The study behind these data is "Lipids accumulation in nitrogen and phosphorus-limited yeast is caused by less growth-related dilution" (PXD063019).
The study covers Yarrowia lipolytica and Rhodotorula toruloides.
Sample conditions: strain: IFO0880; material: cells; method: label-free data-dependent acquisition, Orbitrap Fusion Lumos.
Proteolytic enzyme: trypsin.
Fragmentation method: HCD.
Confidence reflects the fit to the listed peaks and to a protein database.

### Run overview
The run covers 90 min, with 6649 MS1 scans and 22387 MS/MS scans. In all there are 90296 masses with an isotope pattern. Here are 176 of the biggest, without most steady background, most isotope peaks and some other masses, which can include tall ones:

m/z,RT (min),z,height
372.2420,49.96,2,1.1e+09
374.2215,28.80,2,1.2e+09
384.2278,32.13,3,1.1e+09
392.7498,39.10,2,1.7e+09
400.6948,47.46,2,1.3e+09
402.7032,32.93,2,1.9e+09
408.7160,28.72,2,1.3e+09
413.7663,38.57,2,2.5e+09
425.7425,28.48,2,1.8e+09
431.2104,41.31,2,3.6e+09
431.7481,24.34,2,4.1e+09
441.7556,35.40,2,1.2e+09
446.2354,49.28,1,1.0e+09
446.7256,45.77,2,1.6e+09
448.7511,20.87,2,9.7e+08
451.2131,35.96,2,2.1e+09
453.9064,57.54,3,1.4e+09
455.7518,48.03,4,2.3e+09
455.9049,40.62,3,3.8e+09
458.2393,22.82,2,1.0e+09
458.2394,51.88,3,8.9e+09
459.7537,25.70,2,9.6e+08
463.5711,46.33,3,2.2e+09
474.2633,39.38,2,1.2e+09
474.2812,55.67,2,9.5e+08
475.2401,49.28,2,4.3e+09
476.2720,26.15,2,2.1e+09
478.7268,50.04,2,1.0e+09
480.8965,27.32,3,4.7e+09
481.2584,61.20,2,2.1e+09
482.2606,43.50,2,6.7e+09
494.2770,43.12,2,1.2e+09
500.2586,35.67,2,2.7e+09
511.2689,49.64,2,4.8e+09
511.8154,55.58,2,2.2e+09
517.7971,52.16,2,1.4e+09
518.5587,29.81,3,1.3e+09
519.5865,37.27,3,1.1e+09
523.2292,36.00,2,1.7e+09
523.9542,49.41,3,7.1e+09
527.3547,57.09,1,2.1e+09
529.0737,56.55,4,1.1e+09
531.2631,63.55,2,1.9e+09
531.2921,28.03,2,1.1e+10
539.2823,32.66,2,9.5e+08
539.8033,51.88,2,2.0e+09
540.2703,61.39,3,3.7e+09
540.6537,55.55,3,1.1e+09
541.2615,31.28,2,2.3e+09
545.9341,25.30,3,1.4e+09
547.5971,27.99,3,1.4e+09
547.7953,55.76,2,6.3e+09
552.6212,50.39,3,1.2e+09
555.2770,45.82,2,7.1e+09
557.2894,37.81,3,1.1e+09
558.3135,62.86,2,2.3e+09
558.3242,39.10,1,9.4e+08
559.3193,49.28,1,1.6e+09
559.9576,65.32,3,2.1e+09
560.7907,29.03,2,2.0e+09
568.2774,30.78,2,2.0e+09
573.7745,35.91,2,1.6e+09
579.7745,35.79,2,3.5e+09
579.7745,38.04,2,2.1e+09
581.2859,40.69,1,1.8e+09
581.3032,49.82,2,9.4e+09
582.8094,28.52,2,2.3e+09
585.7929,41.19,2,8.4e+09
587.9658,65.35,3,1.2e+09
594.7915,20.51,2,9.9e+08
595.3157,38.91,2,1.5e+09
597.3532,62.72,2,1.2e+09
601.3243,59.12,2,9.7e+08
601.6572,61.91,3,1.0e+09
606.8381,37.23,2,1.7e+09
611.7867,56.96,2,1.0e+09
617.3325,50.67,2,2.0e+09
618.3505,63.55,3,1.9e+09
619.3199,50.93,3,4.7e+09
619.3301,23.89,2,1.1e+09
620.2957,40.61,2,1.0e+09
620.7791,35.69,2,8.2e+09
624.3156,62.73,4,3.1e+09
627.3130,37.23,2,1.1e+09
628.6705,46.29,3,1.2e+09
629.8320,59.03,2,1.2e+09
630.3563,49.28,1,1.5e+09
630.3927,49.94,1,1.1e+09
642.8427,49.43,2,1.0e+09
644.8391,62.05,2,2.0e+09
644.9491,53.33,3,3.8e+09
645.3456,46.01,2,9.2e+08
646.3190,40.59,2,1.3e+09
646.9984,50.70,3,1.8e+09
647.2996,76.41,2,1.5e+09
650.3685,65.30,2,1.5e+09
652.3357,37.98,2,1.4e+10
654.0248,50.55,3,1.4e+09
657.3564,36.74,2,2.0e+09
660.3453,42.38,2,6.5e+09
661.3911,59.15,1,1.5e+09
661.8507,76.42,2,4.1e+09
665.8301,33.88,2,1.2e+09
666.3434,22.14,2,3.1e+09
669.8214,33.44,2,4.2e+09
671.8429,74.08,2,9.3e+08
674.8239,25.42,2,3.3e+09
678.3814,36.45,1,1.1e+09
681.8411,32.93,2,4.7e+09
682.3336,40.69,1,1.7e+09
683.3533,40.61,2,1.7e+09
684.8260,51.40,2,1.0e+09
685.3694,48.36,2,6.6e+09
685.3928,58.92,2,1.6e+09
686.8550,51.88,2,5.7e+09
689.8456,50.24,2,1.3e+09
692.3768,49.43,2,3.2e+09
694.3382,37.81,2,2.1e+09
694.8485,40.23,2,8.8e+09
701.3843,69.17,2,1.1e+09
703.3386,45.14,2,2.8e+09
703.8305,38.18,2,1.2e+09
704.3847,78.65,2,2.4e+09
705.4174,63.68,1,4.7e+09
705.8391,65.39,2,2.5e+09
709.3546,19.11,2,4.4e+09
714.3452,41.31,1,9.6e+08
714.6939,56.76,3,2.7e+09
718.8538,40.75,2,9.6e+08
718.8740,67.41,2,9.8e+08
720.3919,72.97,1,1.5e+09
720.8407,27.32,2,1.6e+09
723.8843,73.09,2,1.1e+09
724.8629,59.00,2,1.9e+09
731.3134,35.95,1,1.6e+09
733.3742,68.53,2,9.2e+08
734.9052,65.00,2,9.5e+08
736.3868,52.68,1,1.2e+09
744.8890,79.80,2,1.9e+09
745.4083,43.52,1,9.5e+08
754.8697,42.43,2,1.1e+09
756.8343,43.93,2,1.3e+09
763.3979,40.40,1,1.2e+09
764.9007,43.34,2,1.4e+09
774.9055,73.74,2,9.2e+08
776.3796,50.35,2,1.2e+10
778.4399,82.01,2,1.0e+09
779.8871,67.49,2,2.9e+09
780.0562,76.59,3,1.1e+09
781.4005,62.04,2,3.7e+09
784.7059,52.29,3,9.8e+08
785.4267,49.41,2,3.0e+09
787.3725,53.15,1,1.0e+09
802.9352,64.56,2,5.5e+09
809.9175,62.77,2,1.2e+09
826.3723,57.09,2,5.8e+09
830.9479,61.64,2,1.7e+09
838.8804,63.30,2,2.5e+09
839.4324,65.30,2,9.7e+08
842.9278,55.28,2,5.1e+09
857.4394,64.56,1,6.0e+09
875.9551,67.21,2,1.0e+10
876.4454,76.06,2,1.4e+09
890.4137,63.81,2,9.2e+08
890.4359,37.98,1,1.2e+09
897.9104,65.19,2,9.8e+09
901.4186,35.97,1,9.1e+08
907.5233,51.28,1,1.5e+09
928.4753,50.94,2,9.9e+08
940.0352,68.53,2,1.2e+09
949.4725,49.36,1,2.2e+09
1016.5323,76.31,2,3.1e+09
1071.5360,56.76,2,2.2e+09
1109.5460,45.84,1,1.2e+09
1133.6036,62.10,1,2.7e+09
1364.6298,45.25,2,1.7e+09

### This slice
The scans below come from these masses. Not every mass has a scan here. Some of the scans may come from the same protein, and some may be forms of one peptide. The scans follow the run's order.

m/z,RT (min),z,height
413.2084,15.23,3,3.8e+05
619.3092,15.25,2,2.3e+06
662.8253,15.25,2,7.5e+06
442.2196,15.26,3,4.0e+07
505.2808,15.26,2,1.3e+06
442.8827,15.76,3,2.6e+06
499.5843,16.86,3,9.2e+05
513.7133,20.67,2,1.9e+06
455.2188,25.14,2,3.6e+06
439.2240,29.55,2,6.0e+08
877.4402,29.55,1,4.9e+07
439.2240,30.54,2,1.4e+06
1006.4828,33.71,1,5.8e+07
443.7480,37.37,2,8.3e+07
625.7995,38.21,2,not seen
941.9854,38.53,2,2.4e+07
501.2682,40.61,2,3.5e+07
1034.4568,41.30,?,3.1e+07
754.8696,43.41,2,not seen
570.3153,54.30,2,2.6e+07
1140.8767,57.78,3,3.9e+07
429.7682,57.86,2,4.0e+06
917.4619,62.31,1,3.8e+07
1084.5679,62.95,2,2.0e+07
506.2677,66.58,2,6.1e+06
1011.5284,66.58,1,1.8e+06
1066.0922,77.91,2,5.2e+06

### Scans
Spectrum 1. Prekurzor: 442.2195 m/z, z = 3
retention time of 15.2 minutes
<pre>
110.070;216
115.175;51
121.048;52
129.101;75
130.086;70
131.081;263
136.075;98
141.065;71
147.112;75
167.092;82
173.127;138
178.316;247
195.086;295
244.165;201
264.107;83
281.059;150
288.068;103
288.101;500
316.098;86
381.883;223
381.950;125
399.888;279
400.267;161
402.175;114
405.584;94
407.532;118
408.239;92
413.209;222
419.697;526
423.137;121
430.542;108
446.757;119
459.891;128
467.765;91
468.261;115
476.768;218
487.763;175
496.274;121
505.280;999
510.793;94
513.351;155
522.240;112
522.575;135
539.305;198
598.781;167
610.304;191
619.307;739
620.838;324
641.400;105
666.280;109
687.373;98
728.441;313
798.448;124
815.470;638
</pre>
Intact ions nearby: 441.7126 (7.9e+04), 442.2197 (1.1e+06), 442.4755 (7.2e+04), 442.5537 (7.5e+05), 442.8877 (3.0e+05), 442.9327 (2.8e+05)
Sequence: SC(nem)GHSSQLRPK
How sure: almost certain
From: Ubiquitin family-domain containing protein (AAT19DRAFT_10727, A0A2S9ZZK9)
Fragment ions: 110.07 imm(H), 129.10 y1-H2O, 130.09 y1-NH3, 147.11 y1, 167.09 internal GH-CO, 195.09 internal GH, 244.17 y2, 288.10 a2, 316.10 b2, 400.27 y3, 408.24 y7++, 413.21 y10+++, 467.77 y8-H2O++, 468.26 y8-NH3++, 476.77 y8++, 496.27 y9-H2O++, 505.28 y9++, 513.35 y4, 610.30 y10-H2O++, 619.31 y10++, 641.40 y5, 728.44 y6, 798.45 y7-NH3, 815.47 y7

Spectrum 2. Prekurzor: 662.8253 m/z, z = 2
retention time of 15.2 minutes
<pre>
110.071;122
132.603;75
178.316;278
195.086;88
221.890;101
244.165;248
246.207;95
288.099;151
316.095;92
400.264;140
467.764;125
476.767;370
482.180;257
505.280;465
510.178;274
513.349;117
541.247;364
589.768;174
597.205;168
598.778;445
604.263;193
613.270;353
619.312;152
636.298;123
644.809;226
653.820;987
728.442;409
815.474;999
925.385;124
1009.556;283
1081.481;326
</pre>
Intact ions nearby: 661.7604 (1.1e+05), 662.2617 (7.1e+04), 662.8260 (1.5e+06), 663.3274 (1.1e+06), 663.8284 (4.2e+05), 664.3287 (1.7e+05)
Same neutral mass as scan 1, in a different charge state and at about the same time. The peaks in common include scan 1's y2, y3, y4, y6, y7, y8++, y9++ and y10++.
Sequence: SC(nem)GHSSQLRPK
How sure: almost certain
From: Ubiquitin family-domain containing protein (AAT19DRAFT_10727, A0A2S9ZZK9)
Fragment ions: 110.07 imm(H), 195.09 internal GH, 244.17 y2, 288.10 a2, 316.10 b2, 400.26 y3, 467.76 y8-H2O++, 476.77 y8++, 482.18 a4, 505.28 y9++, 510.18 b4, 513.35 y4, 541.25 b9++, 589.77 b10++, 597.21 b5, 619.31 y10++, 653.82 parent-H2O++, 728.44 y6, 815.47 y7, 925.39 b8, 1009.56 y9, 1081.48 b9

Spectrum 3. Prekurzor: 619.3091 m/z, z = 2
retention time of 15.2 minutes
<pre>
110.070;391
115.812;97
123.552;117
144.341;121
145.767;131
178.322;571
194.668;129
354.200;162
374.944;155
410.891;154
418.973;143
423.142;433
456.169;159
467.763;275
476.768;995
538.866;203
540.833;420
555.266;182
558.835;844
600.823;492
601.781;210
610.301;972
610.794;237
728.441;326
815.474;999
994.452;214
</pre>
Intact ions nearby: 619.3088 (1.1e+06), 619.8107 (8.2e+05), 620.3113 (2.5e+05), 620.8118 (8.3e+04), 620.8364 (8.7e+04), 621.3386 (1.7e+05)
Compared with scan 2, this peptide measures about 87.03 Da lighter. The two peak together, so the shorter may have broken off the longer in the ion source. Shared peaks include that scan's y6, y7 and y8++. Shifted by that mass: that scan's b4 to 423.14 (b3 here), b9 to 994.45 (b8 here).
Sequence: C(nem)GHSSQLRPK
How sure: highly likely
From: Ubiquitin family-domain containing protein (AAT19DRAFT_10727, A0A2S9ZZK9)
Fragment ions: 110.07 imm(H), 423.14 b3, 467.76 y8-H2O++, 476.77 y8++, 610.30 parent-H2O++, 610.79 parent-NH3++, 728.44 y6, 815.47 y7, 994.45 b8

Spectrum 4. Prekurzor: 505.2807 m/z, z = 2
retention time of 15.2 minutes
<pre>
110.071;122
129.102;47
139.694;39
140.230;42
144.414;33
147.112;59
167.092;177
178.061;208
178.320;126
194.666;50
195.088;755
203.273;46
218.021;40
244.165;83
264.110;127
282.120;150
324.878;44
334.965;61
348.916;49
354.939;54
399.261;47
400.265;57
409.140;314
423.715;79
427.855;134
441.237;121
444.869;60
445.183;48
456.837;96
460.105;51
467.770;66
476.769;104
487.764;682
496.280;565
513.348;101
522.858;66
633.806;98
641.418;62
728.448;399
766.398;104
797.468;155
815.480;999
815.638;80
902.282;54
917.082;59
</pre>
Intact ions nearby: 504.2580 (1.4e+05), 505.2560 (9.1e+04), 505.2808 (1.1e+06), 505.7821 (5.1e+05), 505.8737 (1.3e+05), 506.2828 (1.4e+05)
Relative to scan 3, the neutral mass is about 228.06 Da lighter. The two peak together, so the shorter may have broken off the longer in the ion source. Recurring here: scan 3's y6, y7 and y8++. Moved by the same mass: scan 3's b3 to 195.09 (b2 here), b8 to 766.40 (b7 here).
Sequence: GHSSQLRPK
How sure: almost certain
From: Ubiquitin family-domain containing protein (AAT19DRAFT_10727, A0A2S9ZZK9)
Fragment ions: 110.07 imm(H), 129.10 y1-H2O, 147.11 y1, 167.09 a2, 195.09 b2, 244.17 y2, 264.11 b3-H2O, 282.12 b3, 400.27 y3, 423.72 b8-NH3++, 467.77 y8-H2O++, 476.77 y8++, 496.28 parent-H2O++, 513.35 y4, 641.42 y5, 728.45 y6, 766.40 b7, 797.47 y7-H2O, 815.48 y7

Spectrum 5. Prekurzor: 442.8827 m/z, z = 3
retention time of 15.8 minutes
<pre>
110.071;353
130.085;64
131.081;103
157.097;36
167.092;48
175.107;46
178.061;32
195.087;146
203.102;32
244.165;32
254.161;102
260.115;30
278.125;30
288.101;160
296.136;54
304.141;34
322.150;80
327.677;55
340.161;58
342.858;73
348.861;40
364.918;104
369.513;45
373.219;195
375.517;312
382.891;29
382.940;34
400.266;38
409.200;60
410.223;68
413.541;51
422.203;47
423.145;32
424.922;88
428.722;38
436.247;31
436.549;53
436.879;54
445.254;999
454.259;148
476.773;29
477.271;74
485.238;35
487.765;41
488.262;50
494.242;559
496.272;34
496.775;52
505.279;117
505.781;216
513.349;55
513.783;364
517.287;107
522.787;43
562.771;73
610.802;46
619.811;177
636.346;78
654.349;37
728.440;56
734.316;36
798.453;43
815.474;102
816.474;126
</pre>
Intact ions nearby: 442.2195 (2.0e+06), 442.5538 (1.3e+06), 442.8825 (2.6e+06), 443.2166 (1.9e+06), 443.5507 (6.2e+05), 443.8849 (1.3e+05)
Sequence: SC(nem)GHSSQLRPK at M+2
How sure: more likely than not
From: Ubiquitin family-domain containing protein (AAT19DRAFT_10727, A0A2S9ZZK9), if the peptide is right
Fragment ions: 110.07 imm(H), 130.09 y1-NH3, 244.17 y2, 288.10 a2, 400.27 y3, 476.77 y8++, 477.27 y8++ isotope, 496.27 y9-H2O++, 496.78 y9-H2O++ isotope, 505.28 y9++, 505.78 y9++ isotope, 513.35 y4, 610.80 y10-NH3++, 728.44 y6, 798.45 y7-NH3, 815.47 y7, 816.47 y7 isotope

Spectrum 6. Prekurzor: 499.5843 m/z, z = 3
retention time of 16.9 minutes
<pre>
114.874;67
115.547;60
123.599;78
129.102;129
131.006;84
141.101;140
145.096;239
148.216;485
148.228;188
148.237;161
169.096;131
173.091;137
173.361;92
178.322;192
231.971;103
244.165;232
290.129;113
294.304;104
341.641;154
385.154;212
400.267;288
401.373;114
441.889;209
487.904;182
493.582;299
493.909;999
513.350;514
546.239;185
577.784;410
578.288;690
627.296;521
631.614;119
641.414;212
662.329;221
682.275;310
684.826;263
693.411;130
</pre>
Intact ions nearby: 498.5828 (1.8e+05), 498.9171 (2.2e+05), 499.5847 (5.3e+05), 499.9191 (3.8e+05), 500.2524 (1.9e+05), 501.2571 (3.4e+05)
Against scan 1, the neutral mass is about 172.09 Da heavier. Recurring here: scan 1's y2, y3, y4 and y5.
Sequence: RSC(nem)GH(ox)SSQLRPK
How sure: about even
From: Ubiquitin family-domain containing protein (AAT19DRAFT_10727, A0A2S9ZZK9), if the peptide is right
Fragment ions: 129.10 y1-H2O, 244.17 y2, 341.64 b5++, 385.15 b6++, 400.27 y3, 493.58 parent-H2O+++, 493.91 parent-NH3+++, 513.35 y4, 627.30 b10++, 641.41 y5, 682.28 b5

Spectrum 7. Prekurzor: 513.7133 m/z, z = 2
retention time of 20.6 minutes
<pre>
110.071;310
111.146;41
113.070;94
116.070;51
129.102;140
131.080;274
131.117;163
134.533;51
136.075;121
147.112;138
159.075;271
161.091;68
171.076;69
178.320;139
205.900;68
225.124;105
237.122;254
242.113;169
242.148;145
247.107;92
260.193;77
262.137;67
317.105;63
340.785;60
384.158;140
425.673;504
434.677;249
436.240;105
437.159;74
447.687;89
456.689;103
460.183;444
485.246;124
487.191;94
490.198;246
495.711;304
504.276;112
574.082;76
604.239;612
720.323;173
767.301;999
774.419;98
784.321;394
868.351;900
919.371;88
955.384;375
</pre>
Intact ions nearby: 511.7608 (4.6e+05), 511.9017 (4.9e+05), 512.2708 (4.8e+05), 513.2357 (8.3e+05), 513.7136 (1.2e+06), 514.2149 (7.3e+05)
Sequence: ASTYNC(nem)DK
How sure: almost certain
From: Ubiquitin family-domain containing protein (AAT19DRAFT_10727, A0A2S9ZZK9)
Fragment ions: 129.10 y1-H2O, 131.08 a2, 136.08 imm(Y), 147.11 y1, 159.08 b2, 242.11 b3-H2O, 262.14 y2, 384.16 y5++, 425.67 y6-H2O++, 434.68 y6++, 490.20 y3, 604.24 y4, 767.30 y5, 868.35 y6, 955.38 y7

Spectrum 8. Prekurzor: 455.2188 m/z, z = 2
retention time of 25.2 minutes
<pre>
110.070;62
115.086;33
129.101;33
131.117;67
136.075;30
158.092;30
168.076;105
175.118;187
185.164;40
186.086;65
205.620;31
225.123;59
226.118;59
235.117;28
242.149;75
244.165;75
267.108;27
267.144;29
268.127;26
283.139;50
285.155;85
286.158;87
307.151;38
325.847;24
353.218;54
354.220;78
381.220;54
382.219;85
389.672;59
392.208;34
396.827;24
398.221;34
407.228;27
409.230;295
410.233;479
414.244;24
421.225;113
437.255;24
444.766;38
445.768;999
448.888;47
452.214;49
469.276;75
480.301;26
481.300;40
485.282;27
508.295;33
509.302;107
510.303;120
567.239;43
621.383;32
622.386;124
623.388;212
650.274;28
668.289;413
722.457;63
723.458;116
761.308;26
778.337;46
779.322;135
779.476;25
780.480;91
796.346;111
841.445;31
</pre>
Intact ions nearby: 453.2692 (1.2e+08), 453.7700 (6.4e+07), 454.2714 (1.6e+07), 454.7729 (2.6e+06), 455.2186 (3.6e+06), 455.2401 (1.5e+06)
Sequence: IQTDW(diox)SK
How sure: highly likely
From: RHTO0S03e07624g1_1 (RHTO0S_03e07624g, A0A061AL15)
Fragment ions: 129.10 y1-H2O, 225.12 b2-NH3, 242.15 b2, 389.67 y6-H2O++, 452.21 y3, 567.24 y4, 650.27 y5-H2O, 668.29 y5, 778.34 y6-H2O, 779.32 y6-NH3, 796.35 y6

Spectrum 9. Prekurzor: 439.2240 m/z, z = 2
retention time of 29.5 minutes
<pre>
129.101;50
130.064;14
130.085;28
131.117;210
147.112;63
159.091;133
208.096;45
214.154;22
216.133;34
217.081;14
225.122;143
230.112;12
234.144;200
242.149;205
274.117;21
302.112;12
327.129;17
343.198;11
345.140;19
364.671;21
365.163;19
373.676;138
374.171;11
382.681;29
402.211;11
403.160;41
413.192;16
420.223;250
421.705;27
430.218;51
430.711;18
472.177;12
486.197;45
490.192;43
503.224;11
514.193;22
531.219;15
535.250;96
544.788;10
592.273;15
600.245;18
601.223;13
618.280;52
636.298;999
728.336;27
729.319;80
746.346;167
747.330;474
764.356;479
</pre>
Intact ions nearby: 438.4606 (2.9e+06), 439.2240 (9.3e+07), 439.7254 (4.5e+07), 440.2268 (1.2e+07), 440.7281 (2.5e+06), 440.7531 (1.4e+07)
Against scan 8, this peptide measures about 31.99 Da lighter. Recurring here: scan 8's b2. Moved by the same mass: scan 8's y3 to 420.22, y4 to 535.25, y5 to 636.30, y6 to 764.36.
Sequence: IQTDWSK
How sure: almost certain
From: RHTO0S03e07624g1_1 (RHTO0S_03e07624g, A0A061AL15)
Fragment ions: 129.10 y1-H2O, 130.09 y1-NH3, 147.11 y1, 159.09 imm(W), 214.15 a2, 216.13 y2-H2O, 217.08 internal TD, 225.12 b2-NH3, 230.11 internal QT, 234.14 y2, 242.15 b2, 274.12 internal WS, 302.11 internal DW, 327.13 internal QTD-H2O, 343.20 b3, 345.14 internal QTD, 373.68 y6-H2O++, 374.17 y6-NH3++, 382.68 y6++, 402.21 y3-H2O, 403.16 internal TDW, 420.22 y3, 430.22 parent-H2O++, 430.71 parent-NH3++, 490.19 internal TDWS, 531.22 internal QTDW, 535.25 y4, 636.30 y5, 746.35 y6-H2O, 747.33 y6-NH3, 764.36 y6

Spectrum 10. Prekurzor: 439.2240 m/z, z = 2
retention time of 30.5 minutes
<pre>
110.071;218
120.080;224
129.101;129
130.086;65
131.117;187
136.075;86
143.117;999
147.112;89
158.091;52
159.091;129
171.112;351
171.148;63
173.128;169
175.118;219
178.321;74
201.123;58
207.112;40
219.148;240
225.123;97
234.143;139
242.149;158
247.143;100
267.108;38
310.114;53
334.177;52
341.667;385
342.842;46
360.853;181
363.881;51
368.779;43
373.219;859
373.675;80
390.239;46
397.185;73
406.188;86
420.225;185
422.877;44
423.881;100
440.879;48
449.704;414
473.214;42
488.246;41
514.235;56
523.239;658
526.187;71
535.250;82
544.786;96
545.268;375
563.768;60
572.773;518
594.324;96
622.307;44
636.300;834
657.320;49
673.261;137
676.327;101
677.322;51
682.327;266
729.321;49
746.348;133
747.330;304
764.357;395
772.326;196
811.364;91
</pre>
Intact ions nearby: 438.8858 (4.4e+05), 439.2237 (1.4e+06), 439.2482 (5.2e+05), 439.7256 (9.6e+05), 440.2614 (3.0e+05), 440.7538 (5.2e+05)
The same precursor as scan 9. Shared peaks include scan 9's b2, y1, y2, y3, y4, y5 and y6.
Sequence: IQTDWSK
How sure: almost certain
From: RHTO0S03e07624g1_1 (RHTO0S_03e07624g, A0A061AL15)
Fragment ions: 129.10 y1-H2O, 130.09 y1-NH3, 147.11 y1, 159.09 imm(W), 225.12 b2-NH3, 234.14 y2, 242.15 b2, 373.68 y6-H2O++, 420.23 y3, 535.25 y4, 636.30 y5, 746.35 y6-H2O, 747.33 y6-NH3, 764.36 y6

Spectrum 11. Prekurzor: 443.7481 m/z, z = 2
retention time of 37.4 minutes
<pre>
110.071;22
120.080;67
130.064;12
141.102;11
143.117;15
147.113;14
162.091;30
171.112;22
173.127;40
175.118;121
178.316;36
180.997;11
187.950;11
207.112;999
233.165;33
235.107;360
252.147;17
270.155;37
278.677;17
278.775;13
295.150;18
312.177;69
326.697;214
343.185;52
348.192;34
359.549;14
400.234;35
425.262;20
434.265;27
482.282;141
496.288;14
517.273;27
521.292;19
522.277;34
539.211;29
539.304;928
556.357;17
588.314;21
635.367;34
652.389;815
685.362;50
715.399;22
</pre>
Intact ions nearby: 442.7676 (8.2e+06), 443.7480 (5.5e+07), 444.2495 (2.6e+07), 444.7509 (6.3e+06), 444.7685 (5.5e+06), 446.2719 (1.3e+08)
Sequence: FSINHLR
How sure: more likely than not
Other candidates: FSINLHR, less likely
These differ by one swap of neighbours.
From: F-box domain-containing protein (YALI1_C26597g, A0A1D8NBU0, Yarrowia lipolytica), if the peptide is right
Fragment ions for the first candidate: 110.07 imm(H), 120.08 imm(F), 175.12 y1, 207.11 a2, 235.11 b2, 270.16 y4++, 326.70 y5++, 348.19 b3, 425.26 y3, 521.29 y4-H2O, 522.28 y4-NH3, 539.30 y4, 635.37 y5-NH3, 652.39 y5

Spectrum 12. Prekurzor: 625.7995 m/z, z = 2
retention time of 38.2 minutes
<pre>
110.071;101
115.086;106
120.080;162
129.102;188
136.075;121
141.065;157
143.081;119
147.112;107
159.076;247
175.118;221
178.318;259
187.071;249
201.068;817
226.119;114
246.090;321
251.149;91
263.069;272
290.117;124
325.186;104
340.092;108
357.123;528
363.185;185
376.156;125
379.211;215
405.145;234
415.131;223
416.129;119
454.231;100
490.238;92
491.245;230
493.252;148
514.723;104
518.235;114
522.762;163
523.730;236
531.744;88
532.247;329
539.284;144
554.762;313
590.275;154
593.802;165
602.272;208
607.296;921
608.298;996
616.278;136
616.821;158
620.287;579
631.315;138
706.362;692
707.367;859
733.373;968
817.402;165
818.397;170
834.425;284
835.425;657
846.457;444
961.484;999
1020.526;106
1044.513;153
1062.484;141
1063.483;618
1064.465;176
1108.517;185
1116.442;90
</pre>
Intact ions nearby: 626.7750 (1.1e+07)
Sequence: AAM(ox)DLLEQTDK
How sure: almost certain
From: Large ribosomal subunit protein mL40 (FGENESH: predicted gene_5.458, A0A0K3CEQ8)
Fragment ions: 115.09 a2, 129.10 y1-H2O, 143.08 b2, 147.11 y1, 226.12 b3-CH4SO, 290.12 b3, 363.19 y3, 376.16 internal M(ox)DL, 405.15 b4, 454.23 b5-CH4SO, 491.25 y4, 518.24 b5, 522.76 y9-CH4SO++, 554.76 y9++, 590.28 y10++, 593.80 parent-CH4SO++, 602.27 y5-H2O, 620.29 y5, 631.32 b6, 733.37 y6, 846.46 y7, 961.48 y8, 1044.51 y9-CH4SO, 1108.52 y9

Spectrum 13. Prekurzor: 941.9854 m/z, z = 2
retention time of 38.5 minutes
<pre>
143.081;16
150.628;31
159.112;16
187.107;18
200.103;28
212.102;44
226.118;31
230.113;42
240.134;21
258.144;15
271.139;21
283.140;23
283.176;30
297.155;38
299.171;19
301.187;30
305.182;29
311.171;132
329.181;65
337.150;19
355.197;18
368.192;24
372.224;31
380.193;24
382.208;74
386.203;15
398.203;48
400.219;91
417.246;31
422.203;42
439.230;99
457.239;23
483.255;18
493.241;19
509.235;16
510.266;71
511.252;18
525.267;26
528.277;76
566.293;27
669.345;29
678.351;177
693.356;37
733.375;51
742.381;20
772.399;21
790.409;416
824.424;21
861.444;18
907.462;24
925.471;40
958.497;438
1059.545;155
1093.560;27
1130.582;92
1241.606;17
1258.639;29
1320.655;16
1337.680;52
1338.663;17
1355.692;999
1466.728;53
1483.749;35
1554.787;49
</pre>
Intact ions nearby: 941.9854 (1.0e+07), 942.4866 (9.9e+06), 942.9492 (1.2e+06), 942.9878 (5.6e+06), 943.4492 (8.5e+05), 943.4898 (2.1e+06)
Sequence: AASVAQPQATPAPPAGYSAK
How sure: almost certain
From: GmrSD restriction endonucleases N-terminal domain-containing protein (AAT19DRAFT_10111, A0A2S9ZZV0)
Fragment ions: 143.08 b2, 159.11 internal SV-CO, 187.11 internal SV, 200.10 internal AQ, 212.10 b3-H2O, 226.12 internal QP, 230.11 b3, 240.13 internal ASV-H2O, 258.14 internal ASV, 297.16 internal AQP, 299.17 internal VAQ, 301.19 a4, 305.18 y3, 311.17 b4-H2O, 329.18 b4, 372.22 a5, 382.21 b5-H2O, 386.20 internal SVAQ, 398.20 internal PQAT, 400.22 b5, 510.27 b6-H2O, 511.25 b6-NH3, 525.27 y5, 528.28 b6, 566.29 internal PQATPA, 669.35 y14-H2O++, 678.35 y14++, 693.36 y7, 733.38 y15-H2O++, 742.38 y15++, 772.40 y8-H2O, 790.41 y8, 824.42 b9, 861.44 y9, 907.46 b10-H2O, 925.47 b10, 958.50 y10, 1059.55 y11, 1093.56 b12, 1130.58 y12, 1241.61 y13-NH3, 1258.64 y13, 1337.68 y14-H2O, 1338.66 y14-NH3, 1355.69 y14, 1466.73 y15-NH3, 1483.75 y15, 1554.79 y16

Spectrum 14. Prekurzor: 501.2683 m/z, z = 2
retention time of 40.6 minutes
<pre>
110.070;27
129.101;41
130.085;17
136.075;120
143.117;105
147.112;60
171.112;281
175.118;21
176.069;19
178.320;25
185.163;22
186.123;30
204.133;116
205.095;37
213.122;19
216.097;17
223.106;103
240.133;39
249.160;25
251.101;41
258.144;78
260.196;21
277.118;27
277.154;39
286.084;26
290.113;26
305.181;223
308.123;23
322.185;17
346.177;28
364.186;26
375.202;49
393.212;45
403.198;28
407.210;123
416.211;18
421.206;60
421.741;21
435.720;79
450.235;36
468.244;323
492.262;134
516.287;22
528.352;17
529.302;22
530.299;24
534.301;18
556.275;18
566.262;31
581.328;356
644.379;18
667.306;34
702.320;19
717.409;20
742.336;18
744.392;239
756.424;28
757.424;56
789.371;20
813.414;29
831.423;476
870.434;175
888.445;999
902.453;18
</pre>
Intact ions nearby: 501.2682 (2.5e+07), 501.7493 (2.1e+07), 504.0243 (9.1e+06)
Sequence: LGSYLYTGK
How sure: almost certain
From: BY PROTMAP: gi|472584052|gb|EMS21668.1| AP-3 complex subunit beta-2 [Rhodosporidium toruloides NP11] gi|647400305|emb|CDR45660.1| RHTO0S11e03092g1_1 [Rhodosporidium toruloides] (FGENESH: predicted gene_3.112, A0A0K3CBA0)
Fragment ions: 129.10 y1-H2O, 130.09 y1-NH3, 136.08 imm(Y), 143.12 a2, 147.11 y1, 171.11 b2, 186.12 y2-H2O, 204.13 y2, 223.11 internal SY-CO, 240.13 b3-H2O, 249.16 internal YL-CO, 251.10 internal SY, 258.14 b3, 277.15 internal YL, 290.11 internal GSY-H2O, 305.18 y3, 308.12 internal GSY, 364.19 y6-NH3++, 393.21 a4, 403.20 b4-H2O, 407.21 y7-H2O++, 416.21 y7++, 421.21 b4, 435.72 y8-H2O++, 450.24 y4-H2O, 468.24 y4, 492.26 parent-H2O++, 516.29 b5-H2O, 581.33 y5, 744.39 y6, 813.41 y7-H2O, 831.42 y7, 870.43 y8-H2O, 888.45 y8

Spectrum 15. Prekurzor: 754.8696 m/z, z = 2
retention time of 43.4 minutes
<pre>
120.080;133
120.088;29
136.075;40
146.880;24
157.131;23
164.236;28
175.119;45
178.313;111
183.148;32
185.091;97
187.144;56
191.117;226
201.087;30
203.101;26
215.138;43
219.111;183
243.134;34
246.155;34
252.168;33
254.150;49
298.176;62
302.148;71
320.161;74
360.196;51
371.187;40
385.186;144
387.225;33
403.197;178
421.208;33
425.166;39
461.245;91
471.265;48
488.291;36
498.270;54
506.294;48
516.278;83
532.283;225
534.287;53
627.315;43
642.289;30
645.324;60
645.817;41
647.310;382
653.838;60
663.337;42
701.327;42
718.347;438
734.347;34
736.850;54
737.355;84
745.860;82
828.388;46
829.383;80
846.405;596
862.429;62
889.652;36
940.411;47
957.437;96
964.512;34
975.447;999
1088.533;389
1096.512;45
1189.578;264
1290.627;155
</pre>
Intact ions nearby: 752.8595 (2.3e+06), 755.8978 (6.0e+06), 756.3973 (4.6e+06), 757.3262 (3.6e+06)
Sequence: AFTTLEQADATNAR
How sure: almost certain
From: Large ribosomal subunit protein mL40 (FGENESH: predicted gene_5.458, A0A0K3CEQ8)
Fragment ions: 120.08 imm(F), 175.12 y1, 185.09 internal TT-H2O, 187.14 internal TL-CO, 191.12 a2, 203.10 internal TT, 215.14 internal TL, 219.11 b2, 243.13 internal LE, 246.16 y2, 302.15 b3-H2O, 320.16 b3, 360.20 y3, 403.20 b4-H2O, 421.21 b4, 461.25 y4, 506.29 a5, 516.28 b5-H2O, 532.28 y5, 534.29 b5, 645.32 b6-H2O, 645.82 y12++, 647.31 y6, 663.34 b6, 718.35 y7, 745.86 parent-H2O++, 828.39 y8-H2O, 829.38 y8-NH3, 846.41 y8, 862.43 b8, 957.44 y9-H2O, 975.45 y9, 1088.53 y10, 1189.58 y11, 1290.63 y12

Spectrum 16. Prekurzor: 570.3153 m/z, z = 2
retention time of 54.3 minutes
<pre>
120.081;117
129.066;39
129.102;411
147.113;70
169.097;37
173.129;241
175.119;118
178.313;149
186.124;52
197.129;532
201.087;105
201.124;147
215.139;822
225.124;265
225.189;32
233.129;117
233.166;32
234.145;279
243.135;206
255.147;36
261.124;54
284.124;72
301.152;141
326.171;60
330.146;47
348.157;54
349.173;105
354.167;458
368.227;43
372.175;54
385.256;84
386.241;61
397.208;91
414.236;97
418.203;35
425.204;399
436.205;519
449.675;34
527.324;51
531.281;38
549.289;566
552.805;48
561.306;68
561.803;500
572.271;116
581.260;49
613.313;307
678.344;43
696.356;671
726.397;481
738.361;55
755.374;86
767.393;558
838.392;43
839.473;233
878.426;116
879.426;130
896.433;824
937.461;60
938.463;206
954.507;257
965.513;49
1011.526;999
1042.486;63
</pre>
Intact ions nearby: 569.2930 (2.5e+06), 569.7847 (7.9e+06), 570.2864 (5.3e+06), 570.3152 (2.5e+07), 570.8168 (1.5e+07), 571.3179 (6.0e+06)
Sequence: KGDILC(nem)PIR
How sure: almost certain
From: BY PROTMAP: gi|472583525|gb|EMS21158.1| galactose-proton symport [Rhodosporidium toruloides NP11] gi|647396887|emb|CDR39548.1| RHTO0S04e06304g1_1 [Rhodosporidium toruloides] (FGENESH: predicted gene_1.263, A0A0K3C6X8)
Fragment ions: 169.10 b2-NH3, 175.12 y1, 186.12 b2, 284.12 b3-NH3, 301.15 b3, 368.23 y3-NH3, 385.26 y3, 386.24 a4, 397.21 b4-NH3, 414.24 b4, 418.20 b7-NH3++, 527.32 b5, 561.31 parent-H2O++, 561.80 parent-NH3++, 613.31 y4, 726.40 y5, 755.37 b6, 839.47 y6, 954.51 y7, 965.51 b8, 1011.53 y8
Likely also present: EIEAFLSDSK, 2+, precursor 569.78. Ions: 147.11 y1, 234.15 y2, 243.14 b2, 349.17 y3, 372.18 b3, 436.21 y4, 549.29 y5, 696.36 y6, 767.39 y7, 896.43 y8

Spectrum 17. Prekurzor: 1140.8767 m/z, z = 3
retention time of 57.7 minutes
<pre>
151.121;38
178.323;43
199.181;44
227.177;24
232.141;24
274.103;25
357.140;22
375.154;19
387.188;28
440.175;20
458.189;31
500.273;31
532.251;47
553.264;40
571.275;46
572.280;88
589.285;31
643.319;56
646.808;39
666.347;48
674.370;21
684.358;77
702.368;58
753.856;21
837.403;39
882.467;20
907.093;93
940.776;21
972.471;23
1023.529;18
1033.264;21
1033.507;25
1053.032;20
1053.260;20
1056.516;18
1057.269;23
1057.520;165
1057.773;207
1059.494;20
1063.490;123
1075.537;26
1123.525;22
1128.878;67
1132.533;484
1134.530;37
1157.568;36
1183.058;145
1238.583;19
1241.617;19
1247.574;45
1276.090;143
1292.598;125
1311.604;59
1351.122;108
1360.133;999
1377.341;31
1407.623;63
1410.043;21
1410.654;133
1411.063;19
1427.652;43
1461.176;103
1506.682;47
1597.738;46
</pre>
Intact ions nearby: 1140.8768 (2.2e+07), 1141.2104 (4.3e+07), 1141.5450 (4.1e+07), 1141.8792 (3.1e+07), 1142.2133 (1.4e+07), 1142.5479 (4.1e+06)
Sequence: LISGETTPAGETPPTYEAVVDGTAPEGHAPNEGR
How sure: almost certain
From: BY PROTMAP: gi|342319617|gb|EGU11564.1| putative Cyclin binding protein [Rhodotorula glutinis ATCC 204091] (FGENESH: predicted gene_6.109, A0A0K3CJJ1)
Fragment ions: 199.18 a2, 227.18 b2, 232.14 y2, 274.10 internal SGE, 375.15 internal SGET, 387.19 internal ISGE, 500.27 b5, 532.25 y10++, 553.26 internal PAGETP, 572.28 y5, 643.32 y6, 646.81 y13++, 674.37 a7, 684.36 b7-H2O, 702.37 b7, 753.86 y15++, 837.40 y8, 1056.52 b11, 1063.49 y10, 1123.53 y22-H2O++, 1132.53 y22++, 1134.53 y11, 1157.57 b12, 1183.06 y23++, 1238.58 y24-H2O++, 1247.57 y24++, 1276.09 y25++, 1292.60 y13, 1311.60 y26++, 1351.12 y27-H2O++, 1360.13 y27++, 1407.62 y14, 1410.65 y28++, 1461.18 y29++, 1506.68 y15, 1597.74 y32++

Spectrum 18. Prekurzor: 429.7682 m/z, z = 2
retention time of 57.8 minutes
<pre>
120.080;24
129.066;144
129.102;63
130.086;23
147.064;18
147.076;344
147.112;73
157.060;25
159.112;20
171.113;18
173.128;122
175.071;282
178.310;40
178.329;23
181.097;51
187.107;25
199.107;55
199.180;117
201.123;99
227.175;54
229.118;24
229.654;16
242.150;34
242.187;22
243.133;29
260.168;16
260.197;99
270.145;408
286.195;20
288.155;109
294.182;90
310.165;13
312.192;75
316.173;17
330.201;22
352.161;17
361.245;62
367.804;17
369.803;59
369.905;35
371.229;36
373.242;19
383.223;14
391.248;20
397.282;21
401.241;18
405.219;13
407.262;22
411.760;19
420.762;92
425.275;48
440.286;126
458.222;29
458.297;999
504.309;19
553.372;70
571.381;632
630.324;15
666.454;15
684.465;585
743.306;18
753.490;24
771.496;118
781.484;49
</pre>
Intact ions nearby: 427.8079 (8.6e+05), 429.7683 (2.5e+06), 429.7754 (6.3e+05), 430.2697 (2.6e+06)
Sequence: SSLLPTLK
How sure: almost certain
From: BY PROTMAP: gi|472584052|gb|EMS21668.1| AP-3 complex subunit beta-2 [Rhodosporidium toruloides NP11] gi|647400305|emb|CDR45660.1| RHTO0S11e03092g1_1 [Rhodosporidium toruloides] (FGENESH: predicted gene_3.112, A0A0K3CBA0)
Fragment ions: 129.10 y1-H2O, 130.09 y1-NH3, 147.08 a2, 147.11 y1, 157.06 b2-H2O, 171.11 internal PT-CO, 173.13 internal SL-CO, 175.07 b2, 181.10 internal PT-H2O, 199.11 internal PT, 199.18 internal LL-CO, 201.12 internal SL, 227.18 internal LL, 229.65 y4++, 242.19 y2-H2O, 260.20 y2, 270.15 b3-H2O, 286.20 y5++, 288.16 b3, 294.18 internal LPT-H2O, 312.19 internal LPT, 361.25 y3, 373.24 a4, 401.24 b4, 420.76 parent-H2O++, 425.28 internal LLPT, 440.29 y4-H2O, 458.30 y4, 553.37 y5-H2O, 571.38 y5, 666.45 y6-H2O, 684.47 y6, 753.49 y7-H2O, 771.50 y7

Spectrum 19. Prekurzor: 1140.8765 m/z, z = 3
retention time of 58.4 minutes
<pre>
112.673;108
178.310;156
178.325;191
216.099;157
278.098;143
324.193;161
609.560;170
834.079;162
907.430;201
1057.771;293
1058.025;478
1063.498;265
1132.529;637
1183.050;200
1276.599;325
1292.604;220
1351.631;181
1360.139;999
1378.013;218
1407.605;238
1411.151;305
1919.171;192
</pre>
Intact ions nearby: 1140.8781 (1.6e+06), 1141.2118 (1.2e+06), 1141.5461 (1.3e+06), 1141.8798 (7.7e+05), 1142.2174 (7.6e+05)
The same precursor as scan 17. The peaks in common include scan 17's y10, y13, y14, y22++, y23++ and y27++.
Sequence: LISGETTPAGETPPTYEAVVDGTAPEGHAPNEGR
How sure: about even
From: BY PROTMAP: gi|342319617|gb|EGU11564.1| putative Cyclin binding protein [Rhodotorula glutinis ATCC 204091] (FGENESH: predicted gene_6.109, A0A0K3CJJ1), if the peptide is right
Fragment ions: 1063.50 y10, 1132.53 y22++, 1183.05 y23++, 1292.60 y13, 1351.63 y27-NH3++, 1360.14 y27++, 1407.61 y14

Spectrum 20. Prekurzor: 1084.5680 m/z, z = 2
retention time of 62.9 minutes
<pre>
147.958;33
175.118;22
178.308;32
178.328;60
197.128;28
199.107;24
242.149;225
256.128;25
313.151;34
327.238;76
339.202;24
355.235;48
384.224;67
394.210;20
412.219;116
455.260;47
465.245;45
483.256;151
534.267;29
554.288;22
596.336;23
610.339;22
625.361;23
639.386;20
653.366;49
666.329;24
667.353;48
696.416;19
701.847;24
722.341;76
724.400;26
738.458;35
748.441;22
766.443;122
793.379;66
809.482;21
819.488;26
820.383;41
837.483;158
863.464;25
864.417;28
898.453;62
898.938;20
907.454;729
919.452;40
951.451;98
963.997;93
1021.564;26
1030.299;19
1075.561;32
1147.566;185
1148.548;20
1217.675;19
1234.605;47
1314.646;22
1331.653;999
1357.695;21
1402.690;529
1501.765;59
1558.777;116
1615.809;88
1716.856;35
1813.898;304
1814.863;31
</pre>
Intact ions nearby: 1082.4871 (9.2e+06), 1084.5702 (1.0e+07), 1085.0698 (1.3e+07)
Sequence: AGLLPTGGVAPSPVSAASTSNGTR
How sure: almost certain
From: GmrSD restriction endonucleases N-terminal domain-containing protein (AAT19DRAFT_10111, A0A2S9ZZV0)
Fragment ions: 175.12 y1, 197.13 internal PV, 199.11 internal PT, 242.15 b3, 256.13 internal PTG, 313.15 internal PTGG, 327.24 a4, 355.24 b4, 412.22 internal PTGGV, 483.26 internal PTGGVA, 534.27 y5, 666.33 y14++, 701.85 y15++, 722.34 y7, 748.44 b9-H2O, 766.44 b9, 793.38 y8, 809.48 a10, 837.48 b10, 864.42 y9, 898.45 y20-H2O++, 898.94 y20-NH3++, 907.45 y20++, 951.45 y10, 964.00 y21++, 1021.56 b12, 1075.56 parent-H2O++, 1147.57 y12, 1217.68 b14, 1234.61 y13, 1331.65 y14, 1402.69 y15, 1501.77 y16, 1558.78 y17, 1615.81 y18, 1716.86 y19, 1813.90 y20

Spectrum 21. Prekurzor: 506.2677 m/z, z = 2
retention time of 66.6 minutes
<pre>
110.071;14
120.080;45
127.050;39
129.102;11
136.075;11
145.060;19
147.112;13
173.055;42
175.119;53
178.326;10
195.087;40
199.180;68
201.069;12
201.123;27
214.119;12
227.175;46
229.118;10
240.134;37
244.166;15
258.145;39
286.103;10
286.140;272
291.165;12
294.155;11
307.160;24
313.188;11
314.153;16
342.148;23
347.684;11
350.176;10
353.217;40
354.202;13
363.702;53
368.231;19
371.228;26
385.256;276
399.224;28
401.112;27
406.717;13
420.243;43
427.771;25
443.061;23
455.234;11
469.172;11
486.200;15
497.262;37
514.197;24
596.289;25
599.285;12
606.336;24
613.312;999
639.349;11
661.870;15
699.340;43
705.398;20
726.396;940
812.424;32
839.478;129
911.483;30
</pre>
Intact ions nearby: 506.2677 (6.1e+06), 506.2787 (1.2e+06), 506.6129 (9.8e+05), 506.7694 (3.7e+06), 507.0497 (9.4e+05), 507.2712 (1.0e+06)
Against scan 16, the neutral mass is about 128.10 Da lighter. The peaks in common include scan 16's y1, y3, y4, y5 and y6. Shifted by that mass: that scan's b3 to 173.06 (b2 here), b4 to 286.14 (b3 here), b5 to 399.22 (b4 here).
Sequence: GDILC(nem)PIR
How sure: almost certain
From: BY PROTMAP: gi|472583525|gb|EMS21158.1| galactose-proton symport [Rhodosporidium toruloides NP11] gi|647396887|emb|CDR39548.1| RHTO0S04e06304g1_1 [Rhodosporidium toruloides] (FGENESH: predicted gene_1.263, A0A0K3C6X8)
Fragment ions: 145.06 a2, 173.06 b2, 175.12 y1, 199.18 internal IL-CO, 201.12 internal DI-CO, 227.18 internal IL, 229.12 internal DI, 258.15 a3, 286.14 b3, 307.16 y4++, 314.15 internal LC(nem)-CO, 342.15 internal LC(nem), 363.70 y5++, 368.23 y3-NH3, 371.23 a4, 385.26 y3, 399.22 b4, 420.24 y6++, 455.23 internal ILC(nem), 497.26 parent-H2O++, 596.29 y4-NH3, 613.31 y4, 726.40 y5, 839.48 y6
Likely also present: GHVNVVVIGHVDSGK, 3+, precursor 506.28. Ions: 147.11 y1, 195.09 b2, 291.17 y3, 294.16 b3, 606.34 b6, 699.34 y7, 705.40 b7, 812.42 y8

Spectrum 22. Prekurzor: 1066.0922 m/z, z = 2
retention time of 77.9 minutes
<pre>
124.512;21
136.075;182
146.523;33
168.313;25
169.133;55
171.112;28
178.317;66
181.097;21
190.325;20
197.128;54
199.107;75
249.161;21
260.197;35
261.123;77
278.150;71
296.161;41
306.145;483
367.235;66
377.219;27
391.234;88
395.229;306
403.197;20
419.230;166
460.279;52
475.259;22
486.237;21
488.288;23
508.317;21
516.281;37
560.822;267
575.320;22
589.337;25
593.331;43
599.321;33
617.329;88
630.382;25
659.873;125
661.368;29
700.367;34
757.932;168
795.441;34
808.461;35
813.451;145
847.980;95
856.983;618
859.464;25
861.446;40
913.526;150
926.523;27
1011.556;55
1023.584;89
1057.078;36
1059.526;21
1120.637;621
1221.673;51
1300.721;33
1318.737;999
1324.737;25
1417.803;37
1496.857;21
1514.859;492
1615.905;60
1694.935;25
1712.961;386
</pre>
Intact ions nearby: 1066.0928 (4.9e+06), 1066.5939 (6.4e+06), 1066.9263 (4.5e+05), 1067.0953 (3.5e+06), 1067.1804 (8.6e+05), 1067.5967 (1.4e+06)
Sequence: AAYLPTPVPTPPPAGAAVAELK
How sure: almost certain
From: BY PROTMAP: gi|472583525|gb|EMS21158.1| galactose-proton symport [Rhodosporidium toruloides NP11] gi|647396887|emb|CDR39548.1| RHTO0S04e06304g1_1 [Rhodosporidium toruloides] (FGENESH: predicted gene_1.263, A0A0K3C6X8)
Fragment ions: 136.08 imm(Y), 169.13 internal PV-CO, 171.11 internal AV, 181.10 internal PT-H2O, 197.13 internal PV, 199.11 internal PT, 260.20 y2, 278.15 a3, 296.16 internal PTP, 306.15 b3, 391.23 a4, 395.23 internal PTPV, 419.23 b4, 460.28 y4, 488.29 a5, 516.28 b5, 560.82 y12++, 589.34 a6, 593.33 internal PTPVPT, 599.32 b6-H2O, 617.33 b6, 630.38 y6, 659.87 y14++, 757.93 y16++, 795.44 b8-H2O, 808.46 y17++, 813.45 b8, 847.98 y18-H2O++, 856.98 y18++, 913.53 y19++, 926.52 y10, 1011.56 b10, 1023.58 y11, 1120.64 y12, 1300.72 y14-H2O, 1318.74 y14, 1417.80 y15, 1496.86 y16-H2O, 1514.86 y16, 1615.91 y17, 1694.94 y18-H2O, 1712.96 y18

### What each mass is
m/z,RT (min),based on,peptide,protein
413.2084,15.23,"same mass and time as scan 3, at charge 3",C(nem)GHSSQLRPK,Ubiquitin family-domain containing protein (A0A2S9ZZK9)
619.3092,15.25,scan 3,C(nem)GHSSQLRPK,Ubiquitin family-domain containing protein (A0A2S9ZZK9)
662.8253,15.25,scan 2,SC(nem)GHSSQLRPK,Ubiquitin family-domain containing protein (A0A2S9ZZK9)
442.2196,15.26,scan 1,SC(nem)GHSSQLRPK,Ubiquitin family-domain containing protein (A0A2S9ZZK9)
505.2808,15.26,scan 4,GHSSQLRPK,Ubiquitin family-domain containing protein (A0A2S9ZZK9)
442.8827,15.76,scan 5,SC(nem)GHSSQLRPK at M+2 (uncertain),"Ubiquitin family-domain containing protein (A0A2S9ZZK9), if the peptide is right"
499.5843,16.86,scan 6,RSC(nem)GH(ox)SSQLRPK (uncertain),"Ubiquitin family-domain containing protein (A0A2S9ZZK9), if the peptide is right"
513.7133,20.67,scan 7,ASTYNC(nem)DK,Ubiquitin family-domain containing protein (A0A2S9ZZK9)
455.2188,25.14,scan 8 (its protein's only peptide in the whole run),IQTDW(diox)SK,RHTO0S03e07624g1_1 (A0A061AL15) (rests on one peptide)
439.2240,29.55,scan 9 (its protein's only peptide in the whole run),IQTDWSK,RHTO0S03e07624g1_1 (A0A061AL15) (rests on one peptide)
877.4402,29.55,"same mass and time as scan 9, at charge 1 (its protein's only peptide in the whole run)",IQTDWSK,RHTO0S03e07624g1_1 (A0A061AL15) (rests on one peptide)
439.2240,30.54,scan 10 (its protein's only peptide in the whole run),IQTDWSK,RHTO0S03e07624g1_1 (A0A061AL15) (rests on one peptide)
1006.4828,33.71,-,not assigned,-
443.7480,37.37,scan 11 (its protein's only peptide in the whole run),FSINHLR (uncertain),"F-box domain-containing protein (A0A1D8NBU0), if the peptide is right (rests on one peptide)"
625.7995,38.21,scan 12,AAM(ox)DLLEQTDK,Large ribosomal subunit protein mL40 (A0A0K3CEQ8)
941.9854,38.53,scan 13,AASVAQPQATPAPPAGYSAK,GmrSD restriction endonucleases N-terminal domain-containing protein (A0A2S9ZZV0)
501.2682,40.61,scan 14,LGSYLYTGK,BY PROTMAP: gi|472584052|gb|EMS21668.1| AP-3 complex subunit beta-2 [Rhodosporidium toruloides NP11] gi|647400305|emb|CDR45660.1| RHTO0S11e03092g1_1 [Rhodosporidium toruloides] (A0A0K3CBA0)
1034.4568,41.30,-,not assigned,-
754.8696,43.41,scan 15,AFTTLEQADATNAR,Large ribosomal subunit protein mL40 (A0A0K3CEQ8)
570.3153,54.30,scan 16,KGDILC(nem)PIR,BY PROTMAP: gi|472583525|gb|EMS21158.1| galactose-proton symport [Rhodosporidium toruloides NP11] gi|647396887|emb|CDR39548.1| RHTO0S04e06304g1_1 [Rhodosporidium toruloides] (A0A0K3C6X8)
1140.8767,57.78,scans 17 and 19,LISGETTPAGETPPTYEAVVDGTAPEGHAPNEGR,BY PROTMAP: gi|342319617|gb|EGU11564.1| putative Cyclin binding protein [Rhodotorula glutinis ATCC 204091] (A0A0K3CJJ1)
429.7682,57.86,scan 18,SSLLPTLK,BY PROTMAP: gi|472584052|gb|EMS21668.1| AP-3 complex subunit beta-2 [Rhodosporidium toruloides NP11] gi|647400305|emb|CDR45660.1| RHTO0S11e03092g1_1 [Rhodosporidium toruloides] (A0A0K3CBA0)
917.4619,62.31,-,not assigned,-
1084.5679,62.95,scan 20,AGLLPTGGVAPSPVSAASTSNGTR,GmrSD restriction endonucleases N-terminal domain-containing protein (A0A2S9ZZV0)
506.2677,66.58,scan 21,GDILC(nem)PIR,BY PROTMAP: gi|472583525|gb|EMS21158.1| galactose-proton symport [Rhodosporidium toruloides NP11] gi|647396887|emb|CDR39548.1| RHTO0S04e06304g1_1 [Rhodosporidium toruloides] (A0A0K3C6X8)
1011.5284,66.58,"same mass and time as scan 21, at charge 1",GDILC(nem)PIR,BY PROTMAP: gi|472583525|gb|EMS21158.1| galactose-proton symport [Rhodosporidium toruloides NP11] gi|647396887|emb|CDR39548.1| RHTO0S04e06304g1_1 [Rhodosporidium toruloides] (A0A0K3C6X8)
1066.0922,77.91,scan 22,AAYLPTPVPTPPPAGAAVAELK,BY PROTMAP: gi|472583525|gb|EMS21158.1| galactose-proton symport [Rhodosporidium toruloides NP11] gi|647396887|emb|CDR39548.1| RHTO0S04e06304g1_1 [Rhodosporidium toruloides] (A0A0K3C6X8)

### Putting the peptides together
- Scans 1, 2, 3, 4 and 7: 4 peptides of Ubiquitin family-domain containing protein (AAT19DRAFT_10727, A0A2S9ZZK9). These scans cover residues 76-83 and 104-114 of its 117 residues. Scans 5 and 6 may belong here too.
- Scans 12 and 15: 2 peptides of Large ribosomal subunit protein mL40 (FGENESH: predicted gene_5.458, A0A0K3CEQ8). These scans cover residues 114-124 and 134-147 of its 191 residues.
- Scans 13 and 20: 2 peptides of GmrSD restriction endonucleases N-terminal domain-containing protein (AAT19DRAFT_10111, A0A2S9ZZV0). These scans cover residues 685-704 and 712-735 of its 1155 residues.
- Scans 14 and 18: 2 peptides of BY PROTMAP: gi|472584052|gb|EMS21668.1| AP-3 complex subunit beta-2 [Rhodosporidium toruloides NP11] gi|647400305|emb|CDR45660.1| RHTO0S11e03092g1_1 [Rhodosporidium toruloides] (FGENESH: predicted gene_3.112, A0A0K3CBA0). These scans cover residues 205-212 and 478-486 of its 831 residues.
- Scans 16, 21 and 22: 3 peptides of BY PROTMAP: gi|472583525|gb|EMS21158.1| galactose-proton symport [Rhodosporidium toruloides NP11] gi|647396887|emb|CDR39548.1| RHTO0S04e06304g1_1 [Rhodosporidium toruloides] (FGENESH: predicted gene_1.263, A0A0K3C6X8). These scans cover residues 4-25 and 72-80 of its 237 residues.